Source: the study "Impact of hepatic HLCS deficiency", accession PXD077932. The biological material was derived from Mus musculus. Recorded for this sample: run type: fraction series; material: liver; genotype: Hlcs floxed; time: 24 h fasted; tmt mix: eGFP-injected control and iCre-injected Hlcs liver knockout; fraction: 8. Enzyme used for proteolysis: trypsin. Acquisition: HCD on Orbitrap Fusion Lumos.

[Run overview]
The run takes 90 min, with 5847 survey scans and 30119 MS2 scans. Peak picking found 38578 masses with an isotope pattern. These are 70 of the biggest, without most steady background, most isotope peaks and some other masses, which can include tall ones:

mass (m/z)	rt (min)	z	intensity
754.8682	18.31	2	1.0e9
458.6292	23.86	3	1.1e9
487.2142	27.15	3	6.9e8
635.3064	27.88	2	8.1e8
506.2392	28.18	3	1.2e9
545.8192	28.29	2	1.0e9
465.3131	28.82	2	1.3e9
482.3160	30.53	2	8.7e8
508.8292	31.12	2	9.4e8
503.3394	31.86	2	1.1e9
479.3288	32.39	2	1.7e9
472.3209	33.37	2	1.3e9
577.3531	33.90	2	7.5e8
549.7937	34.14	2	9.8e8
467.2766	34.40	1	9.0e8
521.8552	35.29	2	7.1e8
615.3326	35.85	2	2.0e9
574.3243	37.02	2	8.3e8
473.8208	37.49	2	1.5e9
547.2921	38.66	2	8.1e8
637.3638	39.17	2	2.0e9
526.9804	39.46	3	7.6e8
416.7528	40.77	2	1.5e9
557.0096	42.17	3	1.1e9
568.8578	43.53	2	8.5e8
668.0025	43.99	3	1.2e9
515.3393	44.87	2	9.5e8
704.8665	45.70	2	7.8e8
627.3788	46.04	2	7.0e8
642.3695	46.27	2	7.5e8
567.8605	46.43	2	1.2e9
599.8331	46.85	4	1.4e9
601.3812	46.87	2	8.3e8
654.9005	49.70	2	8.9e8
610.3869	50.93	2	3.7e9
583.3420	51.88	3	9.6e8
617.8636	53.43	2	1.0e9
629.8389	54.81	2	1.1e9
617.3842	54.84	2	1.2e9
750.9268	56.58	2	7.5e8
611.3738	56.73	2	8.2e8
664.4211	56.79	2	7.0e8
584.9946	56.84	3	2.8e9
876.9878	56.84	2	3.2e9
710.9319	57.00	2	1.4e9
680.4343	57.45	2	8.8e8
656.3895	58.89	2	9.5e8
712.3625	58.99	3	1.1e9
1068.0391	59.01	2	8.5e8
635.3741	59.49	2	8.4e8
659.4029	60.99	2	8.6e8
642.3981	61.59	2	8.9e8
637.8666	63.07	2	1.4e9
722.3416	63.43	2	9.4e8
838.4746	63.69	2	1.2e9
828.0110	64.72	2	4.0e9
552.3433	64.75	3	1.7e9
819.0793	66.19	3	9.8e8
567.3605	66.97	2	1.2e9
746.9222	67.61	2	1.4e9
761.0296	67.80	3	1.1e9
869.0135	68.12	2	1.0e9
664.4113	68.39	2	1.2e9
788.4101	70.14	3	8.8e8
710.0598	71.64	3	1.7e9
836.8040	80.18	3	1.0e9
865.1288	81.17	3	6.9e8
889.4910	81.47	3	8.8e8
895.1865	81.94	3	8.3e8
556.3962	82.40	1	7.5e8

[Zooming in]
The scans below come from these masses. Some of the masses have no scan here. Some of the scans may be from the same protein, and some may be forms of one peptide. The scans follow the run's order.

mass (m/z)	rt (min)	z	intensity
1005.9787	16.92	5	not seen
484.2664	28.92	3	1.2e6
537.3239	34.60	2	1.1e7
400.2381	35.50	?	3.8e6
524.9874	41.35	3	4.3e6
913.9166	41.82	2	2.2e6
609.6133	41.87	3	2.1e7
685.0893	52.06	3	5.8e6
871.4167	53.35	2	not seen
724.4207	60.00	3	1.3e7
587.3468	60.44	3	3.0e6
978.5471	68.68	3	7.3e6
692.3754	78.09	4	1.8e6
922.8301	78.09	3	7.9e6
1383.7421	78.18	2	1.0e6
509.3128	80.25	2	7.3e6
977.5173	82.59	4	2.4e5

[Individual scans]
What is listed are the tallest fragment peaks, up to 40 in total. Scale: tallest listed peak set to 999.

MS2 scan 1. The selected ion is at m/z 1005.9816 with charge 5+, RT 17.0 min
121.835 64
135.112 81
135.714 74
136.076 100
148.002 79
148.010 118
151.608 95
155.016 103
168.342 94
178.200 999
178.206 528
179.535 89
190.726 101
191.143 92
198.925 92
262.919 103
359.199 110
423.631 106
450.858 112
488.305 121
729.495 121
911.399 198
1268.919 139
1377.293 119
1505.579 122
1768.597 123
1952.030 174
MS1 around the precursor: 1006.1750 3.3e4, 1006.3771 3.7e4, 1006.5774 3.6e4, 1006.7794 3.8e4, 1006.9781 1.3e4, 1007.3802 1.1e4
Putative peptide: unidentified

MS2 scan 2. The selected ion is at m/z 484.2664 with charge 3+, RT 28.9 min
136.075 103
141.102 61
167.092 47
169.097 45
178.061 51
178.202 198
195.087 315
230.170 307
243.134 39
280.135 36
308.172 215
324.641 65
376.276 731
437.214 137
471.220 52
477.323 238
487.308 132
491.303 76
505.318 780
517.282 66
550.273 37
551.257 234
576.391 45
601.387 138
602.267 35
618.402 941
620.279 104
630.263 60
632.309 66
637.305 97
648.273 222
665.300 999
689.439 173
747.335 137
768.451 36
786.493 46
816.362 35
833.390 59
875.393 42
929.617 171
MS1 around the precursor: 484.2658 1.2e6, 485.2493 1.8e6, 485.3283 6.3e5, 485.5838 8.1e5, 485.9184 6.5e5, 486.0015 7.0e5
Putative peptide: GHLENNPALEK(+229.16) (confidence 99%)
Fragment annotation:
136.075 103 ?
141.102 61 PA-CO internal
167.092 47 a2
169.097 45 PA internal
178.061 51 ?
178.202 198 ?
195.087 315 b2
230.170 307 intact tag
243.134 39 LE internal
280.135 36 ?
308.172 215 b3
324.641 65 b6-NH3^2
376.276 731 y1
437.214 137 b4
471.220 52 LENN internal
477.323 238 ?
487.308 132 y2-H2O
491.303 76 ?
505.318 780 y2
517.282 66 ?
550.273 37 ?
551.257 234 b5
576.391 45 ?
601.387 138 ?
602.267 35 ?
618.402 941 y3
620.279 104 ?
630.263 60 ?
632.309 66 ?
637.305 97 a6
648.273 222 b6-NH3
665.300 999 b6
689.439 173 y4
747.335 137 ?
768.451 36 ?
786.493 46 y5
816.362 35 b8-NH3
833.390 59 b8
875.393 42 ?
929.617 171 ?

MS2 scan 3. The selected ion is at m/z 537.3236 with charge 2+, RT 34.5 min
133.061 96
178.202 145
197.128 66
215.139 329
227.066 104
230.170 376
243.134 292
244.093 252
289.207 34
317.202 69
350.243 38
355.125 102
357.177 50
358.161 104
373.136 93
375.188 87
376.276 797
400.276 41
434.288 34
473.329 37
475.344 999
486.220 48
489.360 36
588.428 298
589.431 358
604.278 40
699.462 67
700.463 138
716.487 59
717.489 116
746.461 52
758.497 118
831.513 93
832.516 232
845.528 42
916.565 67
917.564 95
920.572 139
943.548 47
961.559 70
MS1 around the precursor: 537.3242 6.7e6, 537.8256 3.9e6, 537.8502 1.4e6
Putative peptide: (+42.01)-DSIAGVLK(+229.16) (confidence 55%)
Fragment annotation:
133.061 96 ?
178.202 145 ?
197.128 66 ?
215.139 329 ?
227.066 104 b2-H2O
230.170 376 intact tag
243.134 292 ?
244.093 252 ?
289.207 34 ?
317.202 69 ?
350.243 38 ?
355.125 102 ?
357.177 50 ?
358.161 104 b3
373.136 93 ?
375.188 87 ?
376.276 797 y1
400.276 41 ?
434.288 34 ?
473.329 37 ?
475.344 999 ?
486.220 48 b5
489.360 36 y2
588.428 298 y3
589.431 358 ?
604.278 40 ?
699.462 67 y5-NH3
700.463 138 ?
716.487 59 y5
717.489 116 ?
746.461 52 ?
758.497 118 ?
831.513 93 ?
832.516 232 ?
845.528 42 ?
916.565 67 ?
917.564 95 ?
920.572 139 ?
943.548 47 ?
961.559 70 ?

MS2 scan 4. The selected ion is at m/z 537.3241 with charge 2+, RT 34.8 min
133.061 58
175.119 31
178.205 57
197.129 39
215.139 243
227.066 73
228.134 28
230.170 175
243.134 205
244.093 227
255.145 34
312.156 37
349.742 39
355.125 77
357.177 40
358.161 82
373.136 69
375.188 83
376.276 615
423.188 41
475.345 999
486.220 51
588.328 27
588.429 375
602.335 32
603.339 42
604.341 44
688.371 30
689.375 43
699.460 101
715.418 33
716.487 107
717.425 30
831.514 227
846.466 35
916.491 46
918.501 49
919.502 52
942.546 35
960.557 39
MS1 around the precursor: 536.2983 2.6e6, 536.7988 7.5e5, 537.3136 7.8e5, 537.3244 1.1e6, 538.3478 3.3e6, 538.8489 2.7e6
Putative peptide: no confident match

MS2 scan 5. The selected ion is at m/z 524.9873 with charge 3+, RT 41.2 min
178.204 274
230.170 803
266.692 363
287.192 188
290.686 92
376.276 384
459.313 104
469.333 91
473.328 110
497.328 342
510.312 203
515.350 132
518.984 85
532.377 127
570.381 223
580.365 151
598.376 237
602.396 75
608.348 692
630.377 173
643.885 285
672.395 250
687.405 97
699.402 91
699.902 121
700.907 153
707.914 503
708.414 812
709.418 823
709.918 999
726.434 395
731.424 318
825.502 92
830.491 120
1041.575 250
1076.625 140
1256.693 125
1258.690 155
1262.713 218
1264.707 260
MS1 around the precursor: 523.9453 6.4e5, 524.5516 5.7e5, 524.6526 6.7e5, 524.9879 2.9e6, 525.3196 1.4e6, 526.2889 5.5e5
Putative peptide: (+229.16)-GPLTQVTDRK(+229.16) (confidence 99%)
Fragment annotation:
178.204 274 ?
230.170 803 intact tag
266.692 363 y2^2
287.192 188 b1
290.686 92 ?
376.276 384 y1
459.313 104 ?
469.333 91 a3
473.328 110 ?
497.328 342 b3
510.312 203 ?
515.350 132 y2-NH3
518.984 85 precursor-H2O^3
532.377 127 y2
570.381 223 a4
580.365 151 b4-H2O
598.376 237 b4
602.396 75 ?
608.348 692 ?
630.377 173 y3-NH3
643.885 285 y9^2
672.395 250 ?
687.405 97 ?
699.402 91 ?
699.902 121 ?
700.907 153 ?
707.914 503 ?
708.414 812 ?
709.418 823 ?
709.918 999 ?
726.434 395 b5
731.424 318 y4-NH3
825.502 92 b6
830.491 120 y5-NH3
1041.575 250 b8
1076.625 140 y7
1256.693 125 ?
1258.690 155 ?
1262.713 218 ?
1264.707 260 ?

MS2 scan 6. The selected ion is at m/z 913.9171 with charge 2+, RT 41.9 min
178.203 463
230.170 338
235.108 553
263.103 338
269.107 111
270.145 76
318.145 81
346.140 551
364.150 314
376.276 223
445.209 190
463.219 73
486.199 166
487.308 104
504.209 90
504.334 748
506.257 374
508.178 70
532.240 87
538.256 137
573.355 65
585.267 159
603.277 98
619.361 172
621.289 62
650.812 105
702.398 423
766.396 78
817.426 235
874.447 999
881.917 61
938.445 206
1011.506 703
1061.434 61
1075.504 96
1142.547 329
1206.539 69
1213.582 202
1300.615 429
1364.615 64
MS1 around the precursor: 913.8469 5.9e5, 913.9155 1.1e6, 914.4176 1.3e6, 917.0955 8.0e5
Putative peptide: DFTVSAMHGDM(+15.99)DQK(+229.16) (confidence 99%)
Fragment annotation:
178.203 463 ?
230.170 338 intact tag
235.108 553 a2
263.103 338 b2
269.107 111 MH internal
270.145 76 ?
318.145 81 ?
346.140 551 b3-H2O
364.150 314 b3
376.276 223 y1
445.209 190 b4-H2O
463.219 73 b4
486.199 166 ?
487.308 104 y2-NH3
504.209 90 ?
504.334 748 y2
506.257 374 y7-CH4SO^2
508.178 70 ?
532.240 87 b5-H2O
538.256 137 y7^2
573.355 65 ?
585.267 159 ?
603.277 98 b6-H2O
619.361 172 y3
621.289 62 b6
650.812 105 ?
702.398 423 y4-CH4SO
766.396 78 y4
817.426 235 y5-CH4SO
874.447 999 y6-CH4SO
881.917 61 precursor-CH4SO^2
938.445 206 y6
1011.506 703 y7-CH4SO
1061.434 61 b10
1075.504 96 y7
1142.547 329 y8-CH4SO
1206.539 69 y8
1213.582 202 y9-CH4SO
1300.615 429 y10-CH4SO
1364.615 64 y10

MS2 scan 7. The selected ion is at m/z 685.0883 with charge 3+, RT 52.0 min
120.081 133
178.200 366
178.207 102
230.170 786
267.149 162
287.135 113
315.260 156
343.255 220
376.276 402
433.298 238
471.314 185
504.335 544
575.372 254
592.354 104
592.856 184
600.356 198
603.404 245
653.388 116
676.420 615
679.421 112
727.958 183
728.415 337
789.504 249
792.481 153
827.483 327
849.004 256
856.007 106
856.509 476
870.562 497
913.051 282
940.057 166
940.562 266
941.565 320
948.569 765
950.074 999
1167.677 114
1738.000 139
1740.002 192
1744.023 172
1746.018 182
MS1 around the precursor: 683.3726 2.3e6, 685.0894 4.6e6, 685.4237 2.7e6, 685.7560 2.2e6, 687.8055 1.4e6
Putative peptide: (+229.16)-LQEQVLSRPAVVQK(+229.16) (confidence 99%)
Fragment annotation:
120.081 133 ?
178.200 366 ?
178.207 102 ?
230.170 786 intact tag
267.149 162 ?
287.135 113 ?
315.260 156 a1
343.255 220 b1
376.276 402 y1
433.298 238 ?
471.314 185 b2
504.335 544 y2
575.372 254 ?
592.354 104 b8^2
592.856 184 ?
600.356 198 b3
603.404 245 y3
653.388 116 ?
676.420 615 ?
679.421 112 precursor-NH3^3
727.958 183 ?
728.415 337 b4
789.504 249 ?
792.481 153 ?
827.483 327 b5
849.004 256 ?
856.007 106 y13^2
856.509 476 ?
870.562 497 y6
913.051 282 ?
940.057 166 ?
940.562 266 b6
941.565 320 ?
948.569 765 ?
950.074 999 ?
1167.677 114 ?
1738.000 139 ?
1740.002 192 ?
1744.023 172 ?
1746.018 182 ?

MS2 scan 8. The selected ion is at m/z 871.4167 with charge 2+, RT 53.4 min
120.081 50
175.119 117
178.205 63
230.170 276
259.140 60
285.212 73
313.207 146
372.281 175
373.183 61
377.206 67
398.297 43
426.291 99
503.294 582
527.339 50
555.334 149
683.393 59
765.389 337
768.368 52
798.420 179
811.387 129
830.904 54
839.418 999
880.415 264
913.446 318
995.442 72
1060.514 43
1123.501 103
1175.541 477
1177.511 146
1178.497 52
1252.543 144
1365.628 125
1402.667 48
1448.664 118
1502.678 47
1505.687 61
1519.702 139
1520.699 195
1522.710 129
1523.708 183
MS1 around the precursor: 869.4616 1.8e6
Putative peptide: (+229.16)-M(+15.99)IEQDDFDINTR (confidence 99%)
Fragment annotation:
120.081 50 Imm-F
175.119 117 y1
178.205 63 ?
230.170 276 intact tag
259.140 60 y2-NH3
285.212 73 ?
313.207 146 ?
372.281 175 ?
373.183 61 y3-NH3
377.206 67 b1
398.297 43 ?
426.291 99 b2-CH4SO
503.294 582 y4
527.339 50 ?
555.334 149 b3-CH4SO
683.393 59 b4-CH4SO
765.389 337 y6
768.368 52 ?
798.420 179 b5-CH4SO
811.387 129 ?
830.904 54 ?
839.418 999 precursor-CH4SO^2
880.415 264 y7
913.446 318 b6-CH4SO
995.442 72 y8
1060.514 43 b7-CH4SO
1123.501 103 y9
1175.541 477 b8-CH4SO
1177.511 146 ?
1178.497 52 ?
1252.543 144 y10
1365.628 125 y11
1402.667 48 b10-CH4SO
1448.664 118 b10-H2O
1502.678 47 ?
1505.687 61 ?
1519.702 139 ?
1520.699 195 ?
1522.710 129 ?
1523.708 183 ?

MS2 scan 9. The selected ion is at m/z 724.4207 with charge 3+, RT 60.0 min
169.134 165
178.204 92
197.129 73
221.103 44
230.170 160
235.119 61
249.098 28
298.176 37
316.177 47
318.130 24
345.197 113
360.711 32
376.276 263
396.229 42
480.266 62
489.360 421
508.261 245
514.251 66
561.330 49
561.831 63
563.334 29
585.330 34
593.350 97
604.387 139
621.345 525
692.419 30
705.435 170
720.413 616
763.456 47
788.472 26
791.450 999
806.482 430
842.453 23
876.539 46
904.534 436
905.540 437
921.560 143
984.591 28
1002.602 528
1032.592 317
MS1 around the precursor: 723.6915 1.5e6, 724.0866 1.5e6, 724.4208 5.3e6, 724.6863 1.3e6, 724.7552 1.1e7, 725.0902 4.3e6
Putative peptide: (+229.16)-DYIVALQHPVTTDIK(+229.16) (confidence 99%)
Fragment annotation:
169.134 165 PV-CO internal
178.204 92 ?
197.129 73 PV internal
221.103 44 ?
230.170 160 intact tag
235.119 61 HP internal
249.098 28 ?
298.176 37 PVT internal
316.177 47 ?
318.130 24 TTD internal
345.197 113 b1
360.711 32 ?
376.276 263 y1
396.229 42 ?
480.266 62 a2
489.360 421 y2
508.261 245 b2
514.251 66 PVTTD internal
561.330 49 y8-H2O^2
561.831 63 y8-H2O^2+i
563.334 29 ?
585.330 34 b8^2
593.350 97 a3
604.387 139 y3
621.345 525 b3
692.419 30 a4
705.435 170 y4
720.413 616 b4
763.456 47 a5
788.472 26 y5-H2O
791.450 999 b5
806.482 430 y5
842.453 23 ?
876.539 46 a6
904.534 436 b6
905.540 437 b6+i
921.560 143 ?
984.591 28 y7-H2O
1002.602 528 y7
1032.592 317 b7

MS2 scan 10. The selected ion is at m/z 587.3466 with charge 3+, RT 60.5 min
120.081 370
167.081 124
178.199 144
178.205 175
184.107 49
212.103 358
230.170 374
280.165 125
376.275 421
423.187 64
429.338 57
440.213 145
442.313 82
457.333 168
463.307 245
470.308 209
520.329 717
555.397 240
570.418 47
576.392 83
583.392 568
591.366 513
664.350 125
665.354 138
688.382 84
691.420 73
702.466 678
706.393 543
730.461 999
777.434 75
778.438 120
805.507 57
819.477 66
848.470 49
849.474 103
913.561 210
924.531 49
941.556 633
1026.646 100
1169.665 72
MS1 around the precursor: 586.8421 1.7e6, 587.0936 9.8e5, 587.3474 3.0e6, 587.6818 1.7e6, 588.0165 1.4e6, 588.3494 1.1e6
Putative peptide: RTLVLFPNIDAGSK(+229.16) (confidence 99%)
Fragment annotation:
120.081 370 Imm-F
167.081 124 ?
178.199 144 ?
178.205 175 ?
184.107 49 PN-CO internal
212.103 358 PN internal
230.170 374 intact tag
280.165 125 ?
376.275 421 y1
423.187 64 ?
429.338 57 ?
440.213 145 PNID internal
442.313 82 a4
457.333 168 ?
463.307 245 y2
470.308 209 b4
520.329 717 y3
555.397 240 a5
570.418 47 ?
576.392 83 ?
583.392 568 b5
591.366 513 y4
664.350 125 ?
665.354 138 ?
688.382 84 y5-H2O
691.420 73 ?
702.466 678 a6
706.393 543 y5
730.461 999 b6
777.434 75 ?
778.438 120 ?
805.507 57 ?
819.477 66 y6
848.470 49 ?
849.474 103 ?
913.561 210 a8
924.531 49 b8-NH3
941.556 633 b8
1026.646 100 ?
1169.665 72 b10

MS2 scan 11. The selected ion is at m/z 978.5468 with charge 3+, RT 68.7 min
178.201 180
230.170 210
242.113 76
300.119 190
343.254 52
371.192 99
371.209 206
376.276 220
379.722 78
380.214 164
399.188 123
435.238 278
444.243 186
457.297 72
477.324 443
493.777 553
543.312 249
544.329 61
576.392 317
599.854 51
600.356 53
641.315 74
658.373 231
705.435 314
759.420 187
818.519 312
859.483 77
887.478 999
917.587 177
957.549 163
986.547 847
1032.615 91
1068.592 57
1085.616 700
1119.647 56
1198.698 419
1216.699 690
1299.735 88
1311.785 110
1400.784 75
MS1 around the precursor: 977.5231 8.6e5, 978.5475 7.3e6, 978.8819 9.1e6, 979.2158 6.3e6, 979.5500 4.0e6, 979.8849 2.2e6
Putative peptide: (+229.16)-LNSNTQVVLLSATM(+15.99)PSDVLEVTK(+229.16) (confidence 99%)
Fragment annotation:
178.201 180 ?
230.170 210 intact tag
242.113 76 ?
300.119 190 PSD internal
343.254 52 b1
371.192 99 ?
371.209 206 ?
376.276 220 y1
379.722 78 ?
380.214 164 ?
399.188 123 PSDV internal
435.238 278 ?
444.243 186 ?
457.297 72 b2
477.324 443 y2
493.777 553 ?
543.312 249 ?
544.329 61 b3
576.392 317 y3
599.854 51 ?
600.356 53 ?
641.315 74 PSDVLE internal
658.373 231 b4
705.435 314 y4
759.420 187 b5
818.519 312 y5
859.483 77 a6
887.478 999 b6
917.587 177 y6
957.549 163 ?
986.547 847 b7
1032.615 91 y7
1068.592 57 b8-NH3
1085.616 700 b8
1119.647 56 y8
1198.698 419 b9
1216.699 690 y9
1299.735 88 y10-CH4SO
1311.785 110 b10
1400.784 75 y11-CH4SO

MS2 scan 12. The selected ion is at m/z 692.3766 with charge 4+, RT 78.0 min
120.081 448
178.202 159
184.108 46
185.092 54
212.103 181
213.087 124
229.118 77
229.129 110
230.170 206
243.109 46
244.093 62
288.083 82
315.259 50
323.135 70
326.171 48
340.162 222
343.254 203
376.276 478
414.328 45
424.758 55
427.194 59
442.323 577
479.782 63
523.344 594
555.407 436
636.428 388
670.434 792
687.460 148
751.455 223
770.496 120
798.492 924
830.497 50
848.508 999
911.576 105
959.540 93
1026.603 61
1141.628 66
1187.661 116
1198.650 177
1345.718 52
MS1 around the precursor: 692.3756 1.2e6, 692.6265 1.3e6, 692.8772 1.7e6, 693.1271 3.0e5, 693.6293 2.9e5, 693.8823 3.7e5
Putative peptide: (+229.16)-LVIDQIDN(+0.98)GFFSPNQPDLFK(+229.16) (confidence 99%)
Fragment annotation:
120.081 448 Imm-F
178.202 159 ?
184.108 46 PN-CO internal
185.092 54 SP internal
212.103 181 PN internal
213.087 124 PD internal
229.118 77 ID internal
229.129 110 ?
230.170 206 intact tag
243.109 46 NQ internal
244.093 62 DQ internal
288.083 82 DN(+0.98)G internal
315.259 50 a1
323.135 70 ?
326.171 48 PDL internal
340.162 222 PNQ internal
343.254 203 b1
376.276 478 y1
414.328 45 a2
424.758 55 y5^2
427.194 59 SPNQ internal
442.323 577 b2
479.782 63 y6-H2O^2
523.344 594 y2
555.407 436 b3
636.428 388 y3
670.434 792 b4
687.460 148 ?
751.455 223 y4
770.496 120 a5
798.492 924 b5
830.497 50 y5-H2O
848.508 999 y5
911.576 105 b6
959.540 93 y6-NH3
1026.603 61 b7
1141.628 66 b8
1187.661 116 y8
1198.650 177 b9
1345.718 52 b10

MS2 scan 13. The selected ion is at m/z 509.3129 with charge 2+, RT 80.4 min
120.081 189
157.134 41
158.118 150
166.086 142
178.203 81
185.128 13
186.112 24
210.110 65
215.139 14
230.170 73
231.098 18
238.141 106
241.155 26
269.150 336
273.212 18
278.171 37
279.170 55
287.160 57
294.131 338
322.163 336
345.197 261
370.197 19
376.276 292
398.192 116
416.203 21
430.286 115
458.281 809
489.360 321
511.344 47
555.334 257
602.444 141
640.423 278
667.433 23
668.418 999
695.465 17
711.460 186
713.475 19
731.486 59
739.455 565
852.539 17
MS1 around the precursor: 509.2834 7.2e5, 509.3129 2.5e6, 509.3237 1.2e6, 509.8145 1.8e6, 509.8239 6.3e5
Putative peptide: (+229.16)-DLPLALF (confidence 99%)
Fragment annotation:
120.081 189 Imm-F
157.134 41 LA-CO internal
158.118 150 ?
166.086 142 y1
178.203 81 ?
185.128 13 LA internal
186.112 24 ?
210.110 65 ?
215.139 14 ?
230.170 73 intact tag
231.098 18 ?
238.141 106 ?
241.155 26 ?
269.150 336 ?
273.212 18 ?
278.171 37 ?
279.170 55 y2
287.160 57 ?
294.131 338 ?
322.163 336 ?
345.197 261 b1
370.197 19 ?
376.276 292 ?
398.192 116 ?
416.203 21 ?
430.286 115 a2
458.281 809 b2
489.360 321 ?
511.344 47 ?
555.334 257 b3
602.444 141 ?
640.423 278 a4
667.433 23 ?
668.418 999 b4
695.465 17 ?
711.460 186 a5
713.475 19 ?
731.486 59 ?
739.455 565 b5
852.539 17 b6

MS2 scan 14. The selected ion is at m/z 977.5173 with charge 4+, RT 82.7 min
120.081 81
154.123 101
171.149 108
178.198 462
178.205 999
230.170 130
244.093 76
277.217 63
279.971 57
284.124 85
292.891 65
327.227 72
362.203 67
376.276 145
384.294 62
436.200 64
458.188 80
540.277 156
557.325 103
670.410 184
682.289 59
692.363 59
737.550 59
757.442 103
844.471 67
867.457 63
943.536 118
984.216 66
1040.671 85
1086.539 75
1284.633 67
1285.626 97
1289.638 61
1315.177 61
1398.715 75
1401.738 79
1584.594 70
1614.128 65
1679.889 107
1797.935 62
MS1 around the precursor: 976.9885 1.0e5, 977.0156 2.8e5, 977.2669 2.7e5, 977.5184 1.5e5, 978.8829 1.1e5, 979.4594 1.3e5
Putative peptide: (+229.16)-QQALSSVQDVDVVVSDLVDPALLGAASMVLDYTTR via the M+2 peak (confidence 60%)
Fragment annotation:
120.081 81 ?
154.123 101 ?
171.149 108 ?
178.198 462 ?
178.205 999 ?
230.170 130 intact tag
244.093 76 ?
277.217 63 ?
279.971 57 ?
284.124 85 DPA internal
292.891 65 ?
327.227 72 ?
362.203 67 ?
376.276 145 ?
384.294 62 ?
436.200 64 ?
458.188 80 QDVD internal
540.277 156 y4
557.325 103 b3
670.410 184 b4
682.289 59 ?
692.363 59 ?
737.550 59 ?
757.442 103 b5
844.471 67 b6
867.457 63 y7
943.536 118 b7
984.216 66 ?
1040.671 85 ?
1086.539 75 ?
1284.633 67 y12
1285.626 97 y12+i
1289.638 61 ?
1315.177 61 ?
1398.715 75 ?
1401.738 79 ?
1584.594 70 ?
1614.128 65 ?
1679.889 107 ?
1797.935 62 ?

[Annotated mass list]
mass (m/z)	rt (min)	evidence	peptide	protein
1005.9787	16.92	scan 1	unassigned	-
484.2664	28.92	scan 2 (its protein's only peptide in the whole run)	GHLENNPALEK(+229.16)	Rplp0 (rests on one peptide)
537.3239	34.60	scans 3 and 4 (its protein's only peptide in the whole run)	(+42.01)-DSIAGVLK(+229.16) (uncertain)	Srgap2, if the peptide is right (rests on one peptide)
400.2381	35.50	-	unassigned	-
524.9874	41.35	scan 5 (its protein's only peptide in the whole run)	(+229.16)-GPLTQVTDRK(+229.16)	Pnkp (rests on one peptide)
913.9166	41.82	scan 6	DFTVSAMHGDM(+15.99)DQK(+229.16)	Eif4a1
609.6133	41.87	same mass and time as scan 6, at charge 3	DFTVSAMHGDM(+15.99)DQK(+229.16)	Eif4a1
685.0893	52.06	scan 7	(+229.16)-LQEQVLSRPAVVQK(+229.16)	Mrpl28
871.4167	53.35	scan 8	(+229.16)-M(+15.99)IEQDDFDINTR	Gne
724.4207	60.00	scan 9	(+229.16)-DYIVALQHPVTTDIK(+229.16)	Gne
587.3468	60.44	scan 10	RTLVLFPNIDAGSK(+229.16)	Gne
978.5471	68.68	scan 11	(+229.16)-LNSNTQVVLLSATM(+15.99)PSDVLEVTK(+229.16)	Eif4a1
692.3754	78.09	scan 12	(+229.16)-LVIDQIDN(+0.98)GFFSPNQPDLFK(+229.16)	Pygl
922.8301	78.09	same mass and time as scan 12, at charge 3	(+229.16)-LVIDQIDN(+0.98)GFFSPNQPDLFK(+229.16)	Pygl
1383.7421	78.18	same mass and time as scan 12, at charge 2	(+229.16)-LVIDQIDN(+0.98)GFFSPNQPDLFK(+229.16)	Pygl
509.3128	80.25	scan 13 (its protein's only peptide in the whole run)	(+229.16)-DLPLALF	Rbks (rests on one peptide)
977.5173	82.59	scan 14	(+229.16)-QQALSSVQDVDVVVSDLVDPALLGAASMVLDYTTR via the M+2 peak (uncertain)	Gne, if the peptide is right

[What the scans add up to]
- Scans 6 and 11: 2 peptides of Eukaryotic initiation factor 4A-I (Eif4a1, P60843). These scans cover residues 203-225 and 296-309 of its 406 residues.
- Scans 8, 9 and 10: 3 peptides of Bifunctional UDP-N-acetylglucosamine 2-epimerase/N-acetylmannosamine kinase (Gne, Q91WG8). These scans cover residues 60-71, 213-227 and 246-259 of its 722 residues. Scan 14 may belong here too.